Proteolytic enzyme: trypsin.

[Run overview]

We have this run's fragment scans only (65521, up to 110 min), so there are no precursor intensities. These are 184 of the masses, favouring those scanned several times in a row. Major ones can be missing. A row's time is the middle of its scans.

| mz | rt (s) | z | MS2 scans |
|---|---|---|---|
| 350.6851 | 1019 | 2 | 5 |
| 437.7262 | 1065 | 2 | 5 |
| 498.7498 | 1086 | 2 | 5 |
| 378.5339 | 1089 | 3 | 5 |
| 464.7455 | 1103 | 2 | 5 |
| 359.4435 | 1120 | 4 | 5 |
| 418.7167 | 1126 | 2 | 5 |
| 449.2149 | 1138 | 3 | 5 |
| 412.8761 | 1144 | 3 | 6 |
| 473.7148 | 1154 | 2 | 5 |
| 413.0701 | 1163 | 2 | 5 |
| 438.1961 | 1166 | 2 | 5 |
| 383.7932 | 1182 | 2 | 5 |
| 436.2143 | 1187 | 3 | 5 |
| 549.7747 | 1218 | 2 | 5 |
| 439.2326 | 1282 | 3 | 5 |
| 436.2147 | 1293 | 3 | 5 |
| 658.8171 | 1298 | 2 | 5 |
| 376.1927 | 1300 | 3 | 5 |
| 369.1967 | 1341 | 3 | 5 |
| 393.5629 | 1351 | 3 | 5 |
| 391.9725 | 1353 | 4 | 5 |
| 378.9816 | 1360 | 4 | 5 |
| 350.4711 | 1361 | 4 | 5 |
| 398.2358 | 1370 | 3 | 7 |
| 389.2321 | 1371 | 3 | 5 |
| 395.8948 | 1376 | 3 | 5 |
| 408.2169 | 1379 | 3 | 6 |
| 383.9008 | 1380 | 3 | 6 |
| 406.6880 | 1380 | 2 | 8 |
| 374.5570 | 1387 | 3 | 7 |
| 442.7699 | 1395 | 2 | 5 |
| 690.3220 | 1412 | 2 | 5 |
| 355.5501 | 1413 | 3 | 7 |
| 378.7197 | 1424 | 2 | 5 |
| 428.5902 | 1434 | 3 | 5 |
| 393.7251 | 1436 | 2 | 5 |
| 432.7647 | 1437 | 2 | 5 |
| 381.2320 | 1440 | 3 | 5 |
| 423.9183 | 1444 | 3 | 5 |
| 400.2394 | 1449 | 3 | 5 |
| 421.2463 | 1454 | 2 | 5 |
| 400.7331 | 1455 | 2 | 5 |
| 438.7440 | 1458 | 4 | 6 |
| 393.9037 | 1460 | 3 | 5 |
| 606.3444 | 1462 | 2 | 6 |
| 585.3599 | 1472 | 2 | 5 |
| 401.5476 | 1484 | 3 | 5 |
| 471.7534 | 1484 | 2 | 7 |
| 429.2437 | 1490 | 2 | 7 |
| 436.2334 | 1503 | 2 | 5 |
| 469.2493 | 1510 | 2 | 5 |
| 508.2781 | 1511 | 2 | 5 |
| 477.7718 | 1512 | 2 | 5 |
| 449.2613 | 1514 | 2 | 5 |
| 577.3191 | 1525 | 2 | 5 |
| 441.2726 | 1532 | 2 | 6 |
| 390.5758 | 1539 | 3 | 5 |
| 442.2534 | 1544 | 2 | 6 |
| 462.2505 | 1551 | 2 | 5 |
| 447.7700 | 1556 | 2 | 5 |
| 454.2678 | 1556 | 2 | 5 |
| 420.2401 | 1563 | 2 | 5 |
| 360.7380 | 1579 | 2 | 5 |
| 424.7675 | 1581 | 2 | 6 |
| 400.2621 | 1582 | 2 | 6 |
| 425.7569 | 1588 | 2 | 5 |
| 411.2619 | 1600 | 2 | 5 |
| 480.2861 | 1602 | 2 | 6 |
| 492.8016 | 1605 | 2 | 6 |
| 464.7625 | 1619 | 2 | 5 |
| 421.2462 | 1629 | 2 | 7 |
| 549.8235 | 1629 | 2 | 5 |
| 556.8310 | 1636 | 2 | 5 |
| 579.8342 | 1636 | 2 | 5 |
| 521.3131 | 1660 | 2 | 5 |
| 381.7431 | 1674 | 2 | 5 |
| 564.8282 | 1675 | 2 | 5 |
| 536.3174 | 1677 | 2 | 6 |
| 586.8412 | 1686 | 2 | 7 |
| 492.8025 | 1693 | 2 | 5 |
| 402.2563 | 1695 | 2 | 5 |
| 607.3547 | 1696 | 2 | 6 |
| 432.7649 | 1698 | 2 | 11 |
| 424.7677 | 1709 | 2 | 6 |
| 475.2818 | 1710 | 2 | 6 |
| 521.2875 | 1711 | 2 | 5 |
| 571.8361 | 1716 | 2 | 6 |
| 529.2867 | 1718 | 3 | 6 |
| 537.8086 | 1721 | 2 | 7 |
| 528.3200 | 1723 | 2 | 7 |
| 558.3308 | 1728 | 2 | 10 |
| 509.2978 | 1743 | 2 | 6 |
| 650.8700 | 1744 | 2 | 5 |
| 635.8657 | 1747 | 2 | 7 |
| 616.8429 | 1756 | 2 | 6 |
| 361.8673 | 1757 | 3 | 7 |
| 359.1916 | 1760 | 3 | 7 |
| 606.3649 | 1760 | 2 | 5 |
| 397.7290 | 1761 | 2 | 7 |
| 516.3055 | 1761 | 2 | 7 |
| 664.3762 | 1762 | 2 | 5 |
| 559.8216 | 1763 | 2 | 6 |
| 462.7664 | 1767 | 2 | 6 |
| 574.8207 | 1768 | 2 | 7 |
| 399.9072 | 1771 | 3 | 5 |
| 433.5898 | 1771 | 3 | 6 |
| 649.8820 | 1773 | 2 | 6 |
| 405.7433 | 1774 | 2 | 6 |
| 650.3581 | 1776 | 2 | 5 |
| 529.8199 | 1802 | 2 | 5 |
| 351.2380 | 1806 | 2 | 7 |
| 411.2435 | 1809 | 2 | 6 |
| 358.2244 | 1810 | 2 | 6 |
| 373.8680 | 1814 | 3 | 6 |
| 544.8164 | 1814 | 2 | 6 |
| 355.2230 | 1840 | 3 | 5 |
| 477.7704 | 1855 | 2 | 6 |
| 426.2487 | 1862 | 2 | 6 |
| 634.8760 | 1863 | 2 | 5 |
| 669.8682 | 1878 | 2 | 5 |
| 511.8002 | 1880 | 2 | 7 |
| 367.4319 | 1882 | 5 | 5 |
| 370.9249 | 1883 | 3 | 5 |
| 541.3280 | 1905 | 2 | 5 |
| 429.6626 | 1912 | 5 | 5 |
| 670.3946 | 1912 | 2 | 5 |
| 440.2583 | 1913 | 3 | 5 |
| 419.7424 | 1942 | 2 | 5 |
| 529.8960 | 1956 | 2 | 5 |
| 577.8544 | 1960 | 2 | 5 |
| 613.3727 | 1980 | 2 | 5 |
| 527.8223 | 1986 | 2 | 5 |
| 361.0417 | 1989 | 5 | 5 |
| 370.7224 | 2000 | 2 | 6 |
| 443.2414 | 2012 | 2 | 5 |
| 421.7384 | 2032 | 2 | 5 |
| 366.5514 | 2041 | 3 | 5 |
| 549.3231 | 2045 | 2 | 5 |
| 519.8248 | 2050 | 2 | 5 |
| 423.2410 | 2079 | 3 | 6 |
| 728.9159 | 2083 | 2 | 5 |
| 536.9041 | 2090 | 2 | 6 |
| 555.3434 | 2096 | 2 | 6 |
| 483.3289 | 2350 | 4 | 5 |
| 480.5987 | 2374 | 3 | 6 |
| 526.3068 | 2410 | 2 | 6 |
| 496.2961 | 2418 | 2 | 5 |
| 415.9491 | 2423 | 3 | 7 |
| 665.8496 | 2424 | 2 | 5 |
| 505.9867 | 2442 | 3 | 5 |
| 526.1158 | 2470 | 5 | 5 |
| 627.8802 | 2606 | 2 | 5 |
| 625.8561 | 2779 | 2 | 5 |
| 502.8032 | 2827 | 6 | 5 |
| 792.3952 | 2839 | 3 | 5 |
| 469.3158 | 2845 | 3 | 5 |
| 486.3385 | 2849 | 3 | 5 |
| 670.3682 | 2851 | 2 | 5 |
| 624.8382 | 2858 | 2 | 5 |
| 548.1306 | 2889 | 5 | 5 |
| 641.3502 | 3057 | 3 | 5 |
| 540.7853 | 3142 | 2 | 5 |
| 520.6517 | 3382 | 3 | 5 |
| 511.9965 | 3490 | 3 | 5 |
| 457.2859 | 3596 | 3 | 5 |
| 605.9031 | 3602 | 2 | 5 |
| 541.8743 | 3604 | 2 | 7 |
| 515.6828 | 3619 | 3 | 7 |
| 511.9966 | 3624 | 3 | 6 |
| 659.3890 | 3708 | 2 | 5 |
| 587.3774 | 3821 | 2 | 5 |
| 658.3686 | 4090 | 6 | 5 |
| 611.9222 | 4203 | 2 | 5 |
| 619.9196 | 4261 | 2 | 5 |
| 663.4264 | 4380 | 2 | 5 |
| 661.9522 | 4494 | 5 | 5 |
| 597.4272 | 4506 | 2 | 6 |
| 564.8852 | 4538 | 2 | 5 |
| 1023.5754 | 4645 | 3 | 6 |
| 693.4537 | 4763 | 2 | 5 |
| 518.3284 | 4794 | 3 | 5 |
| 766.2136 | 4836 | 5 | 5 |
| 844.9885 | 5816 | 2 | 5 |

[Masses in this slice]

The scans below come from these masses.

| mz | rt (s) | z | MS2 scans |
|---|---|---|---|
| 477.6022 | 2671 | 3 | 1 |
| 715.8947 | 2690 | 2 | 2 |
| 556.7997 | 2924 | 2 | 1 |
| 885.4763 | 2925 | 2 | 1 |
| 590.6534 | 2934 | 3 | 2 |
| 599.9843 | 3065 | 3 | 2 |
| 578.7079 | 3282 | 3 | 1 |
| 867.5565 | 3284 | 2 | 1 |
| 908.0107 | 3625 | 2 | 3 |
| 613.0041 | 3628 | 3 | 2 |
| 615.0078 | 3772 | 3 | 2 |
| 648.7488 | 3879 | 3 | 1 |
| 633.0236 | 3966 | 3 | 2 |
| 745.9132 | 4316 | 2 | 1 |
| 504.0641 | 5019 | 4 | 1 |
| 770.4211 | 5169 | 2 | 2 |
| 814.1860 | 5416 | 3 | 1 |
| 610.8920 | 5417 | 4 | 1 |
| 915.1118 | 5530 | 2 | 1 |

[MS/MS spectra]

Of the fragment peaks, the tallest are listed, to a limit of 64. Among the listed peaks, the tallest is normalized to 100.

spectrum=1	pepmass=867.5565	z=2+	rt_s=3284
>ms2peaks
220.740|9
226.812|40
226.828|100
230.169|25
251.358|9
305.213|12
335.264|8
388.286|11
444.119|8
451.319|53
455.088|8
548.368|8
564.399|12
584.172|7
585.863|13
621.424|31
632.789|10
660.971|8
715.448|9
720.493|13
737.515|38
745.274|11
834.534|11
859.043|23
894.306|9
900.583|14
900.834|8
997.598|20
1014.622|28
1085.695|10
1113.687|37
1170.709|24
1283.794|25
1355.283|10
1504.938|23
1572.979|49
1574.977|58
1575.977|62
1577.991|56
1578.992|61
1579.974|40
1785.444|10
Candidates: {"[TMTpro]-K[TMTpro]YNVGIK[TMTpro]": 0.99}
Matched peaks: cleaved tag at 305.213, y1 at 451.319, y2 at 564.399, b5 2+ at 585.863, y3 at 621.424, y4 at 720.493, b1 at 737.515, y5 at 834.534, precursor-NH3 2+ at 859.043, b2 at 900.583, y6 at 997.598, b3 at 1014.622, a4 at 1085.695, b4 at 1113.687, b5 at 1170.709, b6 at 1283.794

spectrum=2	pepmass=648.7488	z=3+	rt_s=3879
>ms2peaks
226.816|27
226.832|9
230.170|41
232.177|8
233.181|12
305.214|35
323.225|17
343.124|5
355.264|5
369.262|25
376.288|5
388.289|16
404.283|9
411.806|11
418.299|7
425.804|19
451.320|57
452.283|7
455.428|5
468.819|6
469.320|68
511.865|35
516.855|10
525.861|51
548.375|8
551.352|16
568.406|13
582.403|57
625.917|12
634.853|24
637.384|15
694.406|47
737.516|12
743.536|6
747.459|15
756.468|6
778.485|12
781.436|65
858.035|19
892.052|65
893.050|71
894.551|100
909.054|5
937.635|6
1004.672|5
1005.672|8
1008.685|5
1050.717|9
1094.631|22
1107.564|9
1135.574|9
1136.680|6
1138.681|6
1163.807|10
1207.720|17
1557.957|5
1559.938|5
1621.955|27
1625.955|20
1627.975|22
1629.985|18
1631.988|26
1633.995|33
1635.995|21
Candidates: {"[TMTpro]-K[TMTpro]ISILSGGEK[TMTpro]": 0.99}
Matched peaks: cleaved tag at 305.214, b1 2+ at 369.262, b2 2+ at 425.804, y1 at 451.320, b3 2+ at 469.320, b4-H2O 2+ at 516.855, b4 2+ at 525.861, b5 2+ at 582.403, b6 2+ at 625.917, y3 at 637.384, y4 at 694.406, b1 at 737.516, b9 2+ at 747.459, y5 at 781.436, b3 at 937.635, b4 at 1050.717, y8 at 1094.631, b5 at 1163.807, y9 at 1207.720

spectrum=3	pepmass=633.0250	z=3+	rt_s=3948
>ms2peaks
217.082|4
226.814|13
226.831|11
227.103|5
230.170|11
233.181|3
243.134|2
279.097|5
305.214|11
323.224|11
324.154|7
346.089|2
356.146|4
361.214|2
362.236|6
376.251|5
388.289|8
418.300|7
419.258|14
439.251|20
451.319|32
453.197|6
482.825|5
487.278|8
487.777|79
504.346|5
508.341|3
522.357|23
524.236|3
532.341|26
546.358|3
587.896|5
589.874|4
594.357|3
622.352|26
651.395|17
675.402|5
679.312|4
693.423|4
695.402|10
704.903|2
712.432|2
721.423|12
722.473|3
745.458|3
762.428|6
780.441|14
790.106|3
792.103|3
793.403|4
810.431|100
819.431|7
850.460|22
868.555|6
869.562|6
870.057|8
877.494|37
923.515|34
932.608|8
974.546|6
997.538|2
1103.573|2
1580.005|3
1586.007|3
Candidates: {"[TMTpro]-NLYDLPPEEAK[TMTpro]": 0.99}
Matched peaks: internal PE at 227.103, internal YD at 279.097, cleaved tag at 305.214, internal PPE at 324.154, internal PEE at 356.146, b1 at 419.258, y5 2+ at 439.251, y1 at 451.319, internal PPEE at 453.197, y6 2+ at 487.777, a2 at 504.346, y2 at 522.357, internal PPEEA at 524.236, b2 at 532.341, y3 at 651.395, b3 at 695.402, y4-H2O at 762.428, y4 at 780.441, b4-NH3 at 793.403, b4 at 810.431, y5 at 877.494, b5 at 923.515, y6 at 974.546

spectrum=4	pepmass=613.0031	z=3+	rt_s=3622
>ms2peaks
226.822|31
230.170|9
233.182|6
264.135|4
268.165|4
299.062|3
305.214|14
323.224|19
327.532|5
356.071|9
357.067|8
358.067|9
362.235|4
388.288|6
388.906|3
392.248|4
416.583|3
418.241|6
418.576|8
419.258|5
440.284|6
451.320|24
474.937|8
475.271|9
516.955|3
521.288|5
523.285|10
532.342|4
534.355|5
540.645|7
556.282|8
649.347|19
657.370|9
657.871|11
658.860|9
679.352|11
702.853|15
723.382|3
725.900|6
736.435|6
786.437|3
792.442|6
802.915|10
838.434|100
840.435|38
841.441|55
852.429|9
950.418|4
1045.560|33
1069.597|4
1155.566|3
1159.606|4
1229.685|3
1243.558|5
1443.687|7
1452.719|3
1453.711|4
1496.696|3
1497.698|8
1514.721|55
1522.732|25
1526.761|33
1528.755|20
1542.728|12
Candidates: {"[TMTpro]-SESAIPAEQFK[TMTpro] + a sodium ion in place of a proton (+21.982 Da) (site open)": 0.40}
Matched peaks: cleaved tag at 305.214, b1 at 392.248, y1 at 451.320, b2 at 521.288, y6 2+ at 523.285, y9 2+ at 658.860, b4 at 679.352, y10 2+ at 723.382, b5 at 792.442, y6 at 1045.560, y8 at 1229.685

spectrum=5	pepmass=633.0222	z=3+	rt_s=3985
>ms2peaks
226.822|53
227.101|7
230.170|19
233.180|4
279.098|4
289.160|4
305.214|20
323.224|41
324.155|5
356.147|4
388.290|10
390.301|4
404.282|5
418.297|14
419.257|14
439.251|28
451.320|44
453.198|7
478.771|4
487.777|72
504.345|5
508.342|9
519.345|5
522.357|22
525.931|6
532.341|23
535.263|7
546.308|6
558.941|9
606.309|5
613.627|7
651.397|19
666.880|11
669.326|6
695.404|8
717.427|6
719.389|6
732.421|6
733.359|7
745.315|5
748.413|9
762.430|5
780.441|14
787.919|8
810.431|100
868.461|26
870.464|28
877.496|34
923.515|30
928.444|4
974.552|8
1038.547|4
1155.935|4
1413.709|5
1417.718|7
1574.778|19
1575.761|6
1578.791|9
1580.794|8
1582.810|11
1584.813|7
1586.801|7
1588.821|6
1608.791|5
The same precursor as scan 3. Recurring here: scan 3's y1, y2, y3, y4, y5, y5 2+, y6 and y6 2+.
Candidates: {"[TMTpro]-NLYDLPPEEAK[TMTpro]": 0.99}
Matched peaks: internal PE at 227.101, internal YD at 279.098, cleaved tag at 305.214, internal PPE at 324.155, internal PEE at 356.147, b1 at 419.257, y5 2+ at 439.251, y1 at 451.320, internal PPEE at 453.198, y6-H2O 2+ at 478.771, y6 2+ at 487.777, a2 at 504.345, y2 at 522.357, b2 at 532.341, y3 at 651.397, b3 at 695.404, y4-H2O at 762.430, y4 at 780.441, b4 at 810.431, y5 at 877.496, b5 at 923.515, y6 at 974.552

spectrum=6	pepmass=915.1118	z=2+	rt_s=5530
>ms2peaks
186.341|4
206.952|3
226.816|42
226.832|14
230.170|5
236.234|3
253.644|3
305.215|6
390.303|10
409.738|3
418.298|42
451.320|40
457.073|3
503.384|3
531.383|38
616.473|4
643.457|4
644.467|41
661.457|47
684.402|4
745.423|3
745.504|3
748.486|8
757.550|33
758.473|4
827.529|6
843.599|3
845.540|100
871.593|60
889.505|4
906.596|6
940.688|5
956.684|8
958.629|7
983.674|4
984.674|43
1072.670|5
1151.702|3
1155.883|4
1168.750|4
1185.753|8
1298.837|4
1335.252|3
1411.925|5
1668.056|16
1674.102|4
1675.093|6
Candidates: {"[TMTpro]-LLLLNIPSPIK[TMTpro]": 0.99}
Matched peaks: cleaved tag at 305.215, a1 at 390.303, b1 at 418.298, y1 at 451.320, a2 at 503.384, b2 at 531.383, a3 at 616.473, b3 at 644.467, y3 at 661.457, y4 at 748.486, b4 at 757.550, y5-H2O at 827.529, a5 at 843.599, y5 at 845.540, b5 at 871.593, precursor-NH3 2+ at 906.596, a6 at 956.684, y6 at 958.629, b6 at 984.674, y7 at 1072.670, y8 at 1185.753, y9 at 1298.837, y10 at 1411.925

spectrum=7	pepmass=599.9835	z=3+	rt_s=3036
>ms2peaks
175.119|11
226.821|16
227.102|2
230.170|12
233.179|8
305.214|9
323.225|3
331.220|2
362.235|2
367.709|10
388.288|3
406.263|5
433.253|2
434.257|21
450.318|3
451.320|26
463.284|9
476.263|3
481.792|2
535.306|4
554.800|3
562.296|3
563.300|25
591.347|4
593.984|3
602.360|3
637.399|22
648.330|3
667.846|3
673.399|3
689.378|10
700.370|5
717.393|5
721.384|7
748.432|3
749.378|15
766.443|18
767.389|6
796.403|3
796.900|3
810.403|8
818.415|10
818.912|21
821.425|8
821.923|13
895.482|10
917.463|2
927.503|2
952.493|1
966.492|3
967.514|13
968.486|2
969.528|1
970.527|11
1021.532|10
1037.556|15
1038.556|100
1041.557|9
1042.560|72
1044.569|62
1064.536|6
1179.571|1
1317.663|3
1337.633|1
Candidates: {"[TMTpro]-RSADFS[Formyl]EAVQTVR": 0.40}
Matched peaks: y1 at 175.119, cleaved tag at 305.214, b4 2+ at 367.709, precursor-H2O 3+ at 593.984, y5 at 602.360, b9 2+ at 648.330, y6 at 673.399, y8 at 917.463, y9 at 1064.536, y10 at 1179.571, y12 at 1337.633

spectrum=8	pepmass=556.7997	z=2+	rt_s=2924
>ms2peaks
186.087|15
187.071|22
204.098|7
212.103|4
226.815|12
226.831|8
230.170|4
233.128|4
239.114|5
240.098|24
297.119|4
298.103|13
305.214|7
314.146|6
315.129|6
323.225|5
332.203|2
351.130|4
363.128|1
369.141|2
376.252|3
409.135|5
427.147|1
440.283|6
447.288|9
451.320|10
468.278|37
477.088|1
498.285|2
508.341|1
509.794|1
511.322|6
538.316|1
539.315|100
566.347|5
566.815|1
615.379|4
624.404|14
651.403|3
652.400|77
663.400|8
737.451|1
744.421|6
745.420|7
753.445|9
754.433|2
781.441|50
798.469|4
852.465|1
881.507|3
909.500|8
Candidates: {"[TMTpro]-YALEQQG": 0.70}
Matched peaks: y2-H2O at 186.087, y2-NH3 at 187.071, y2 at 204.098, cleaved tag at 305.214, y3-H2O at 314.146, y3-NH3 at 315.129, a1 at 440.283, b1 at 468.278, a2 at 511.322, b2 at 539.315, a3 at 624.404, b3 at 652.400, a4 at 753.445, b4 at 781.441, a5 at 881.507, b5 at 909.500

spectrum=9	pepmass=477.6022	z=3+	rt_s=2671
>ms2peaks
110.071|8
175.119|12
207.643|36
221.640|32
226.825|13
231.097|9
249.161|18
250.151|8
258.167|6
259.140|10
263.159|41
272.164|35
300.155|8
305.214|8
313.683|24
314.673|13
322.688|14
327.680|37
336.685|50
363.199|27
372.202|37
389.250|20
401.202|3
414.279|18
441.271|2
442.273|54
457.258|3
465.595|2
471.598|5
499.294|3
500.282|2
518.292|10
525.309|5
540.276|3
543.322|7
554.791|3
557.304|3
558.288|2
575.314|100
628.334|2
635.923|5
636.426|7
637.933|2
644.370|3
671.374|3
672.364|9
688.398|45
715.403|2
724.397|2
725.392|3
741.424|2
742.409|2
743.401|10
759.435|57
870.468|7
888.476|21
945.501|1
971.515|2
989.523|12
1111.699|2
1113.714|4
Candidates: {"[TMTpro]-HTEALGELTR": 0.99}
Matched peaks: imm(H) at 110.071, y1 at 175.119, b1 2+ at 221.640, internal TE at 231.097, y2-NH3 at 259.140, b2-H2O 2+ at 263.159, b2 2+ at 272.164, internal LGE at 300.155, cleaved tag at 305.214, b3-H2O 2+ at 327.680, b3 2+ at 336.685, b4-H2O 2+ at 363.199, b4 2+ at 372.202, y3 at 389.250, internal GELT at 401.202, a1 at 414.279, b1 at 442.273, b6 2+ at 457.258, precursor-H2O 3+ at 471.598, y4-H2O at 500.282, y4 at 518.292, b2-H2O at 525.309, b2 at 543.322, y5-H2O at 557.304, y5-NH3 at 558.288, y5 at 575.314, a3 at 644.370, y6-NH3 at 671.374, b3 at 672.364, y6 at 688.398, a4 at 715.403, b4-H2O at 725.392, y7-H2O at 741.424, y7-NH3 at 742.409, b4 at 743.401, y7 at 759.435, y8-H2O at 870.468, y8 at 888.476, y9-H2O at 971.515, y9 at 989.523

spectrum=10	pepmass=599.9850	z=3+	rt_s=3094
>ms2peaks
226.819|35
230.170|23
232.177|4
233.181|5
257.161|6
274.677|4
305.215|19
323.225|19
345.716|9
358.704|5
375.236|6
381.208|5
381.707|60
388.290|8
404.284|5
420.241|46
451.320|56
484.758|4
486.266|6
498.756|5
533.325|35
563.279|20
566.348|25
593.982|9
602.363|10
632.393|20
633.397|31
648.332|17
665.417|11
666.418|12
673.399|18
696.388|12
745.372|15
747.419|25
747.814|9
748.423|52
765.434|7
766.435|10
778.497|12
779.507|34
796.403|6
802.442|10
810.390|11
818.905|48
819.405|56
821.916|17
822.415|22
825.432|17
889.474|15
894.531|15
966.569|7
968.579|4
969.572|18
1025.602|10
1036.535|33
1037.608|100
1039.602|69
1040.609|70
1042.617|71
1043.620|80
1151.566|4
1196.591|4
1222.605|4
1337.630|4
Candidates: {"[TMTpro]-RS[Formyl]ADFSEAVQTVR": 0.85}
Matched peaks: y2-NH3 at 257.161, cleaved tag at 305.215, y3 at 375.236, b4 2+ at 381.707, y4-NH3 at 486.266, b6 2+ at 498.756, b7 2+ at 563.279, precursor-H2O 3+ at 593.982, y5 at 602.363, b9 2+ at 648.332, y6 at 673.399, y7 at 802.442, y8 at 889.474, y9 at 1036.535, y10 at 1151.566, b8 at 1196.591, y11 at 1222.605, y12 at 1337.630

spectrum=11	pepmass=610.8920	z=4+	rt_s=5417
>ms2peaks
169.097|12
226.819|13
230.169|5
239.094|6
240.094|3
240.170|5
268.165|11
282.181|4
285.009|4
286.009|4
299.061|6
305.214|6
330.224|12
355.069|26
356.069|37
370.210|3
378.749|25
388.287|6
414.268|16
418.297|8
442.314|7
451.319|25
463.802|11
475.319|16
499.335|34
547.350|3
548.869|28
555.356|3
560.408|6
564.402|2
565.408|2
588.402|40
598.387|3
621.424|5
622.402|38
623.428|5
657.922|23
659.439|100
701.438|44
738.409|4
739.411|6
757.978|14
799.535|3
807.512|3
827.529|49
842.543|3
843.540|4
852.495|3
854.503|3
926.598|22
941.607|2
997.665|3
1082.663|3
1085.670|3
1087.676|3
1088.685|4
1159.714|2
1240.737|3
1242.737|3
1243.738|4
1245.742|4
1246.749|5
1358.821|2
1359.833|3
Candidates: {"[TMTpro]-LGIAPAVISAFVNK[TMTpro]K[TMTpro]": 0.99}
Matched peaks: internal AP at 169.097, internal PAV at 268.165, internal IAP at 282.181, cleaved tag at 305.214, b1 at 418.297, y2 2+ at 442.314, y1 at 451.319, b2 at 475.319, y3 2+ at 499.335, internal NK[TMTpro] at 547.350, y4 2+ at 548.869, a3 at 560.408, b3 at 588.402, y5 2+ at 622.402, y6 2+ at 657.922, b4 at 659.439, y7 2+ at 701.438, y8 2+ at 757.978, a6 at 799.535, y9 2+ at 807.512, b6 at 827.529, b7 at 926.598, y3 at 997.665

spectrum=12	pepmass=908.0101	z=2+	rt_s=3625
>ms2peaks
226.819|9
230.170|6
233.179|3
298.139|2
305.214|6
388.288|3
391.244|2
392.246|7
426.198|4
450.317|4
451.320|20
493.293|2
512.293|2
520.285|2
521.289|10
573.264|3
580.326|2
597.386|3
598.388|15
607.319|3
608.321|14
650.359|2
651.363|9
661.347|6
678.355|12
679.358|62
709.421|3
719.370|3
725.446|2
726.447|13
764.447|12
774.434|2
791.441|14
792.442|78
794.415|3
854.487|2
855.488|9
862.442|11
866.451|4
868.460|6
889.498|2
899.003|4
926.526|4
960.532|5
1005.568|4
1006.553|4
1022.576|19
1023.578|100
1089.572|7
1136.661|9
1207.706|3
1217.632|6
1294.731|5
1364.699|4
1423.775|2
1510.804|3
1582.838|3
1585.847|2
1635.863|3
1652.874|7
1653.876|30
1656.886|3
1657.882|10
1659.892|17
Candidates: {"[TMTpro]-SESAIPAEQFK[TMTpro]": 0.99}
Matched peaks: internal PAE at 298.139, cleaved tag at 305.214, b1 at 392.246, internal PAEQ at 426.198, y1 at 451.320, a2 at 493.293, y6 2+ at 512.293, b2 at 521.289, internal PAEQF at 573.264, a3 at 580.326, y2 at 598.388, b3 at 608.321, a4 at 651.363, b4-H2O at 661.347, b4 at 679.358, y3-NH3 at 709.421, y3 at 726.447, a5 at 764.447, b5-H2O at 774.434, b5 at 792.442, y4 at 855.488, b6 at 889.498, precursor-H2O 2+ at 899.003, y5 at 926.526, b7 at 960.532, y6-H2O at 1005.568, y6-NH3 at 1006.553, y6 at 1023.578, b8 at 1089.572, y7 at 1136.661, y8 at 1207.706, b9 at 1217.632, y9 at 1294.731, b10 at 1364.699, y10 at 1423.775

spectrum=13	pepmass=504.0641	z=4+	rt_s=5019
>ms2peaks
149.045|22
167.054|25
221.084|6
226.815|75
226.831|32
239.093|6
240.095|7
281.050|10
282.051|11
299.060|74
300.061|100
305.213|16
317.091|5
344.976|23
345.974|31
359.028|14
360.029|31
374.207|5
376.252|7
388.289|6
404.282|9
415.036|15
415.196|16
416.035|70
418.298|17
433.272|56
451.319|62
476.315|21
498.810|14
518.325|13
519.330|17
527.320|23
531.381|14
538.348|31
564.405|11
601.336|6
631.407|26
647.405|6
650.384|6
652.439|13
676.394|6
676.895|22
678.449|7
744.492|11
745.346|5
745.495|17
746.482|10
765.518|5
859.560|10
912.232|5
Candidates: {"[TMTpro]-AISAVIHGLEGPIK[TMTpro]": 0.99}
Matched peaks: cleaved tag at 305.213, b1 at 376.252, y1 at 451.319, b7 2+ at 498.810, b8-H2O 2+ at 518.325, b8 2+ at 527.320, y2 at 564.405, b4 at 647.405, b11 2+ at 676.895, b5 at 746.482, b6 at 859.560

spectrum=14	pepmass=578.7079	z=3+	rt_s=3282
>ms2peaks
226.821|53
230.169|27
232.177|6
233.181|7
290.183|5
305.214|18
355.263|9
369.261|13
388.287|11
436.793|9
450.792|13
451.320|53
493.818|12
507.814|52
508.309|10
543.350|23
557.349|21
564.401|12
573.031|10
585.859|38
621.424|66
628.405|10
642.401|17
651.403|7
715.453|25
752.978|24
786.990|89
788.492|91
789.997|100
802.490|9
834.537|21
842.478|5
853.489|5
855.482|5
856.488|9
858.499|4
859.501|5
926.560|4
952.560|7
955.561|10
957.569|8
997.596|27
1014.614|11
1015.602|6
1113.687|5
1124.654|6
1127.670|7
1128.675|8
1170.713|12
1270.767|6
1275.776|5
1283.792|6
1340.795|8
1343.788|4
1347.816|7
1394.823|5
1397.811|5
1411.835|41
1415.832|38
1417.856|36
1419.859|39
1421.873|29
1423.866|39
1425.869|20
Same neutral mass as scan 1, in a different charge state and at about the same time. Shared peaks include that scan's b5, b5 2+, b6, y1, y2, y3, y5 and y6.
Candidates: {"[TMTpro]-K[TMTpro]YNVGIK[TMTpro]": 0.99}
Matched peaks: cleaved tag at 305.214, b1 2+ at 369.261, b2 2+ at 450.792, y1 at 451.320, b3 2+ at 507.814, b4 2+ at 557.349, y2 at 564.401, precursor-NH3 3+ at 573.031, b5 2+ at 585.859, y3 at 621.424, b6 2+ at 642.401, y5 at 834.537, y6 at 997.596, b3 at 1014.614, b4 at 1113.687, b5 at 1170.713, b6 at 1283.792

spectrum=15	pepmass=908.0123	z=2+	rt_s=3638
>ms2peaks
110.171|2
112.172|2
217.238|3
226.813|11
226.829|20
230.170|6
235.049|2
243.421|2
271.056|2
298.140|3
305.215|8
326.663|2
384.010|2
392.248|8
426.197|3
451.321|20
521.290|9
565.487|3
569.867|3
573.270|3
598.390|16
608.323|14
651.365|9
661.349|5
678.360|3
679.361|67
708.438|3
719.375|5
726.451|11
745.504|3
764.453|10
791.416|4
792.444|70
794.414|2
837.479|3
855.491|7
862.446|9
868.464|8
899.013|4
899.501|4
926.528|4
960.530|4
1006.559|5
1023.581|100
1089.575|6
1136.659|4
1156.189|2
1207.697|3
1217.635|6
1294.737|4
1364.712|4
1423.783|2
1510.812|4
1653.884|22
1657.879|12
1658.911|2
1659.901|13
Same precursor as scan 12 and at about the same time. The peaks in common include that scan's y3, y4, y5, y6, y7, y8, y9 and y10.
Candidates: {"[TMTpro]-SESAIPAEQFK[TMTpro]": 0.99}
Matched peaks: internal PAE at 298.140, cleaved tag at 305.215, b1 at 392.248, internal PAEQ at 426.197, y1 at 451.321, b2 at 521.290, internal PAEQF at 573.270, y2 at 598.390, b3 at 608.323, a4 at 651.365, b4-H2O at 661.349, b4 at 679.361, y3-H2O at 708.438, y3 at 726.451, a5 at 764.453, b5 at 792.444, y4-H2O at 837.479, y4 at 855.491, precursor-H2O 2+ at 899.013, precursor-NH3 2+ at 899.501, y5 at 926.528, b7 at 960.530, y6-NH3 at 1006.559, y6 at 1023.581, b8 at 1089.575, y7 at 1136.659, y8 at 1207.697, b9 at 1217.635, y9 at 1294.737, b10 at 1364.712, y10 at 1423.783

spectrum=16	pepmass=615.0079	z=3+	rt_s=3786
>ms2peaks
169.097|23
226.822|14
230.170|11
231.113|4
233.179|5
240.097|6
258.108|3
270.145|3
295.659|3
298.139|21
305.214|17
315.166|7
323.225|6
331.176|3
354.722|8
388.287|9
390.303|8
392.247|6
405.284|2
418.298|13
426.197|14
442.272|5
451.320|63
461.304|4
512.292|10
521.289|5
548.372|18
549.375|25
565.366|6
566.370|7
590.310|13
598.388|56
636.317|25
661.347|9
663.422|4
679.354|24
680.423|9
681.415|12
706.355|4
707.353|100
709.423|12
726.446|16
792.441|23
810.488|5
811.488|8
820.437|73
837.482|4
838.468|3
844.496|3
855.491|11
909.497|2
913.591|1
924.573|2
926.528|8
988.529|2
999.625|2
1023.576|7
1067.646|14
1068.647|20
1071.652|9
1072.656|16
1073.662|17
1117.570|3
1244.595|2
Compared with scan 15, the neutral mass is about 27.99 Da heavier. Recurring here: scan 15's b1, b2, y1, y2, y3, y4, y5 and y6. Moved by the same mass: scan 15's b3 to 636.317, b4 to 707.353, b5 to 820.437, b7 to 988.529, b8 to 1117.570.
Candidates: {"[TMTpro]-SES[Formyl]AIPAEQFK[TMTpro]": 0.85}
Matched peaks: internal PA at 169.097, internal EQ-H2O at 240.097, internal EQ at 258.108, internal PAE at 298.139, cleaved tag at 305.214, b1 at 392.247, internal PAEQ at 426.197, y1 at 451.320, y6 2+ at 512.292, b2 at 521.289, y2 at 598.388, b3 at 636.317, a4 at 679.354, b4 at 707.353, y3-NH3 at 709.423, y3 at 726.446, a5 at 792.441, b5 at 820.437, y4-H2O at 837.482, y4-NH3 at 838.468, y4 at 855.491, y5-NH3 at 909.497, y5 at 926.528, b7 at 988.529, y6 at 1023.576, b8 at 1117.570

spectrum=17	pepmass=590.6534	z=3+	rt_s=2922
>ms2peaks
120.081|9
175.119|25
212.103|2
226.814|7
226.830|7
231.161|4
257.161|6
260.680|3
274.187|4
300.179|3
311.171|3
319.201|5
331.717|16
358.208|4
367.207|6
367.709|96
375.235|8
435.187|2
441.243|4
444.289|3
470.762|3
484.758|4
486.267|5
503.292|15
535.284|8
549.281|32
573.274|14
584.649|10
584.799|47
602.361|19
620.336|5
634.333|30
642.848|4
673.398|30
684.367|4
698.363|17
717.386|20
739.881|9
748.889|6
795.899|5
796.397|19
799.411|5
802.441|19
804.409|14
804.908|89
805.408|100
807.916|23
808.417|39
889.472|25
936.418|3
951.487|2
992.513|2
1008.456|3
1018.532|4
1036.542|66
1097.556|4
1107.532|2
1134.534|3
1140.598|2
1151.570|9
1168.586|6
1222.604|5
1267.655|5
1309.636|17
Relative to scan 10, the neutral mass is about 27.99 Da lighter. The peaks in common include scan 10's y3, y5, y6, y7, y8, y9, y10 and y11. Shifted by that mass, divided by the ion's charge: that scan's b4 2+ to 367.709, b6 2+ to 484.758, b7 2+ to 549.281, b8 to 1168.586, b9 2+ to 634.333.
Candidates: {"[TMTpro]-RSADFSEAVQTVR": 0.99}
Matched peaks: imm(F) at 120.081, y1 at 175.119, b1 2+ at 231.161, y2-NH3 at 257.161, y2 at 274.187, y3-NH3 at 358.208, b4 2+ at 367.709, y3 at 375.235, internal FSEA at 435.187, b5 2+ at 441.243, b6 2+ at 484.758, y4-NH3 at 486.267, y4 at 503.292, b7 2+ at 549.281, precursor-H2O 3+ at 584.649, b8 2+ at 584.799, y5 at 602.361, b9 2+ at 634.333, y6 at 673.398, b10 2+ at 698.363, b4-NH3 at 717.386, b11-H2O 2+ at 739.881, b11 2+ at 748.889, y7 at 802.441, y8 at 889.472, b6-NH3 at 951.487, y9-H2O at 1018.532, y9 at 1036.542, b7 at 1097.556, y10-NH3 at 1134.534, a8 at 1140.598, y10 at 1151.570, b8 at 1168.586, y11 at 1222.604, b9 at 1267.655, y12 at 1309.636

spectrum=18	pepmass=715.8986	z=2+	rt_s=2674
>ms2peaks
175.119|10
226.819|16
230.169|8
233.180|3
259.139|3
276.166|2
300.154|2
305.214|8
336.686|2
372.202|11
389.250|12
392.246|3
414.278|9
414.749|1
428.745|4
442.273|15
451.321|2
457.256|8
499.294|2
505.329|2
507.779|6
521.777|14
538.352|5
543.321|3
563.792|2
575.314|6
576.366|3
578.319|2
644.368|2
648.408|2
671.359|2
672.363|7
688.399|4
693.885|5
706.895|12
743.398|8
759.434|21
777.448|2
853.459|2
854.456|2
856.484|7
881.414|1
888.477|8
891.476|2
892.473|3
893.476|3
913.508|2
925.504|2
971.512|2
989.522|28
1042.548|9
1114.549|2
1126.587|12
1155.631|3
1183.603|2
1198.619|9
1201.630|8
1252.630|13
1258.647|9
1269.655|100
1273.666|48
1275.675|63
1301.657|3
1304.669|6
Same neutral mass as scan 9, in a different charge state and at about the same time. Shared peaks include that scan's b6 2+, y1, y3, y5, y6, y7, y8 and y9.
Candidates: {"[TMTpro]-HTEALGELTR": 0.99}
Matched peaks: y1 at 175.119, y2-NH3 at 259.139, y2 at 276.166, internal LGE at 300.154, cleaved tag at 305.214, y3 at 389.250, a1 at 414.278, b5 2+ at 428.745, b1 at 442.273, b6 2+ at 457.256, b7 2+ at 521.777, b2 at 543.321, y5 at 575.314, b8 2+ at 578.319, a3 at 644.368, b3 at 672.363, y6 at 688.399, precursor-H2O 2+ at 706.895, b4 at 743.398, y7 at 759.434, b5 at 856.484, y8 at 888.477, b6 at 913.508, y9-H2O at 971.512, y9 at 989.522, b7 at 1042.548, b8 at 1155.631

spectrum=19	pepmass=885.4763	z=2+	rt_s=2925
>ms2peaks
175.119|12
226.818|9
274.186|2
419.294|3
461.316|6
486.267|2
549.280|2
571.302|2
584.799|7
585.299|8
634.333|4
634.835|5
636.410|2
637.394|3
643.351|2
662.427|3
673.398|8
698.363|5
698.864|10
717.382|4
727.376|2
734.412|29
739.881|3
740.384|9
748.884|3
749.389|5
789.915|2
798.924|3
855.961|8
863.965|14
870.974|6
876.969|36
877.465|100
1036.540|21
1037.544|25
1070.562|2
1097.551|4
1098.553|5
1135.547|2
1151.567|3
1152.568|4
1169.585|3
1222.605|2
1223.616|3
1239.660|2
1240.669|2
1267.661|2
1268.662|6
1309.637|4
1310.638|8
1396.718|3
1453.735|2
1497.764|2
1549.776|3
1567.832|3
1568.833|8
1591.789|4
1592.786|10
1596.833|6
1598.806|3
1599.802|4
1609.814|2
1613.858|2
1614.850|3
Same neutral mass as scan 17, in a different charge state and at about the same time. Recurring here: scan 17's b11 2+, y1, y2, y6, y9, y10, y11 and y12.
Candidates: {"[TMTpro]-RSADFSEAVQTVR": 0.99}
Matched peaks: y1 at 175.119, y2 at 274.186, b1 at 461.316, y4-NH3 at 486.267, b7 2+ at 549.280, b8 2+ at 584.799, b8 2+ iso1 at 585.299, b9 2+ at 634.333, b9 2+ iso1 at 634.835, y6 at 673.398, b10 2+ at 698.363, b4-NH3 at 717.382, b4 at 734.412, b11-H2O 2+ at 739.881, b11 2+ at 748.884, b11 2+ iso1 at 749.389, precursor-NH3 2+ at 876.969, y9 at 1036.540, y9 iso1 at 1037.544, b7 at 1097.551, b7 iso1 at 1098.553, y10 at 1151.567, y10 iso1 at 1152.568, y11 at 1222.605, a9 at 1239.660, a9 iso1 at 1240.669, b9 at 1267.661, y12 at 1309.637

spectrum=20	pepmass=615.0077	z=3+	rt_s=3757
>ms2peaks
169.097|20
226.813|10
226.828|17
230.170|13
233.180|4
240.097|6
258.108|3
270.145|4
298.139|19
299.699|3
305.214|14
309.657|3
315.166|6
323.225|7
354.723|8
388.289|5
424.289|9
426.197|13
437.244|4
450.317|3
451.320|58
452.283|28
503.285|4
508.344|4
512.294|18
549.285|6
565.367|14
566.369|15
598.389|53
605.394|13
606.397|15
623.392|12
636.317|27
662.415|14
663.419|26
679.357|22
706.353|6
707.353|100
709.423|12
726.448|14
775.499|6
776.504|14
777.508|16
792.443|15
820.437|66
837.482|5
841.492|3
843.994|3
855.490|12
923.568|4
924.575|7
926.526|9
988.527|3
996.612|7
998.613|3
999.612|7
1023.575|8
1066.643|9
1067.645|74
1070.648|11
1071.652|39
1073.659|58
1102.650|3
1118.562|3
The same precursor as scan 16 and at about the same time. A modification may sit on another residue here, which would move the fragments between the two sites. Recurring here: that scan's b7, y1, y2, y3, y4, y5, y6 and y6 2+.
Candidates: {"[TMTpro]-S[Formyl]ESAIPAEQFK[TMTpro]": 0.80, "[TMTpro]-SES[Formyl]AIPAEQFK[TMTpro]": 0.10}
Matched peaks for the leading candidate: internal PAE at 298.139, y2 2+ at 299.699, cleaved tag at 305.214, internal PAEQ at 426.197, y1 at 451.320, y6-H2O 2+ at 503.285, y6 2+ at 512.294, b2 at 549.285, y2 at 598.389, b3 at 636.317, a4 at 679.357, b4 at 707.353, y3-NH3 at 709.423, y3 at 726.448, a5 at 792.443, b5 at 820.437, y4-H2O at 837.482, y4 at 855.490, y5 at 926.526, b7 at 988.527, y6 at 1023.575

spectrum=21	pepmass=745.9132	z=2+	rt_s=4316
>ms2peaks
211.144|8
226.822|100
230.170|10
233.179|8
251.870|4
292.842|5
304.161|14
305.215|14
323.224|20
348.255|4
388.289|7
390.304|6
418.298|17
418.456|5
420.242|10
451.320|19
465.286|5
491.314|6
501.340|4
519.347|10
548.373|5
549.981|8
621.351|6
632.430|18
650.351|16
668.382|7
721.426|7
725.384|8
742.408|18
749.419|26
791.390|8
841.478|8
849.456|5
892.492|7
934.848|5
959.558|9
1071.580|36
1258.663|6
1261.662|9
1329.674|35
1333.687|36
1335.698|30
Candidates: {"[TMTpro]-DVMVPLVEER": 0.99}
Matched peaks: y2 at 304.161, cleaved tag at 305.215, b1 at 420.242, a2 at 491.314, b3 at 650.351, a4 at 721.426, y6-NH3 at 725.384, y6 at 742.408, b4 at 749.419, y7 at 841.478, b6 at 959.558, y9 at 1071.580

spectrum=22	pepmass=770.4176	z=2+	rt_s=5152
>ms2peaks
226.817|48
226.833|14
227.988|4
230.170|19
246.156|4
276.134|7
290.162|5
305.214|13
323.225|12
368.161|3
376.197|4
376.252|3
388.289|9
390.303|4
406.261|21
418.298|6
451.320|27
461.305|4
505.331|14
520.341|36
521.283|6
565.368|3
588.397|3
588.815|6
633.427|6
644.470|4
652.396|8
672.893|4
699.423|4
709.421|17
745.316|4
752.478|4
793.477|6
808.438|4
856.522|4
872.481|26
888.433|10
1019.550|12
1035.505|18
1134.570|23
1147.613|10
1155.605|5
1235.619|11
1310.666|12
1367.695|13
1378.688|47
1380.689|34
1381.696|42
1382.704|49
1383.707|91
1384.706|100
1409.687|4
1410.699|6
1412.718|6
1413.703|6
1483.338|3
Candidates: {"[TMTpro]-TVFGYFQFAR": 0.99}
Matched peaks: y2 at 246.156, cleaved tag at 305.214, y3-NH3 at 376.197, b1 at 406.261, b2 at 505.331, y4 at 521.283, b3 at 652.396, b4 at 709.421, b5 at 872.481, y7 at 888.433, b6 at 1019.550, y8 at 1035.505, y9 at 1134.570, b7 at 1147.613

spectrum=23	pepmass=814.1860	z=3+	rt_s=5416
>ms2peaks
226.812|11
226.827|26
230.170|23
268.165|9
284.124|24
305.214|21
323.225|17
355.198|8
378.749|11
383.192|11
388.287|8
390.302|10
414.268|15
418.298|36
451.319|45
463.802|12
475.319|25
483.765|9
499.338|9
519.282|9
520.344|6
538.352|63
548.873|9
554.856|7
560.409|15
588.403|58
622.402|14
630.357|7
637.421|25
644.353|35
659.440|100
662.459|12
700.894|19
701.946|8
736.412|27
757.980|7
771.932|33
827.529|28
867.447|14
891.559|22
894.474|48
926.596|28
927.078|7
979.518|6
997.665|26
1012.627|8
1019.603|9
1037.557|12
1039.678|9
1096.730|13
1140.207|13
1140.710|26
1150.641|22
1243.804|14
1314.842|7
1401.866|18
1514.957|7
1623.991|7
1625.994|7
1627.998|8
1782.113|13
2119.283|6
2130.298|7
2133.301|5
The same neutral mass as scan 11, in a different charge state and at about the same time. Recurring here: scan 11's b6, b7, y1, y3, y3 2+, y4 2+, y5 2+ and y8 2+.
Candidates: {"[TMTpro]-LGIAPAVISAFVNK[TMTpro]K[TMTpro]": 0.99}
Matched peaks: internal PAV at 268.165, cleaved tag at 305.214, a1 at 390.302, b1 at 418.298, y1 at 451.319, b2 at 475.319, y3 2+ at 499.338, y4 2+ at 548.873, a3 at 560.409, b3 at 588.403, y5 2+ at 622.402, b4 at 659.440, y8 2+ at 757.980, b6 at 827.529, y11 2+ at 891.559, b7 at 926.596, y12 2+ at 927.078, y3 at 997.665, b8 at 1039.678, y4 at 1096.730, y5 at 1243.804, y6 at 1314.842, y7 at 1401.866, y8 at 1514.957, y11 at 1782.113

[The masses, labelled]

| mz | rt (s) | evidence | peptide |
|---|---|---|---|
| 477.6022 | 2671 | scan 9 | [TMTpro]-HTEALGELTR |
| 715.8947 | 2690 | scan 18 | [TMTpro]-HTEALGELTR |
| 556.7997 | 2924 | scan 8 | [TMTpro]-YALEQQG (uncertain) |
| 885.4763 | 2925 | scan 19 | [TMTpro]-RSADFSEAVQTVR |
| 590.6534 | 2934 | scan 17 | [TMTpro]-RSADFSEAVQTVR |
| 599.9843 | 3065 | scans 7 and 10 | [TMTpro]-RS[Formyl]ADFSEAVQTVR |
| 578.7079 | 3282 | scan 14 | [TMTpro]-K[TMTpro]YNVGIK[TMTpro] |
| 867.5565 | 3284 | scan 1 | [TMTpro]-K[TMTpro]YNVGIK[TMTpro] |
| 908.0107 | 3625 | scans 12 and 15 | [TMTpro]-SESAIPAEQFK[TMTpro] |
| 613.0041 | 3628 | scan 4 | [TMTpro]-SESAIPAEQFK[TMTpro] plus a sodium ion in place of a proton (+21.982 Da), site not determined (only a guess) |
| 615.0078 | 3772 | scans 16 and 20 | [TMTpro]-SES[Formyl]AIPAEQFK[TMTpro] |
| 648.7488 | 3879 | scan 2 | [TMTpro]-K[TMTpro]ISILSGGEK[TMTpro] |
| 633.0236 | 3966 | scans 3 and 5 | [TMTpro]-NLYDLPPEEAK[TMTpro] |
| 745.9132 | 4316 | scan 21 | [TMTpro]-DVMVPLVEER |
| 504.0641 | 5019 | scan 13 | [TMTpro]-AISAVIHGLEGPIK[TMTpro] |
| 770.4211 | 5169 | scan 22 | [TMTpro]-TVFGYFQFAR |
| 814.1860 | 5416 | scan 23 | [TMTpro]-LGIAPAVISAFVNK[TMTpro]K[TMTpro] |
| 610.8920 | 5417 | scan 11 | [TMTpro]-LGIAPAVISAFVNK[TMTpro]K[TMTpro] |
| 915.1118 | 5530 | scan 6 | [TMTpro]-LLLLNIPSPIK[TMTpro] |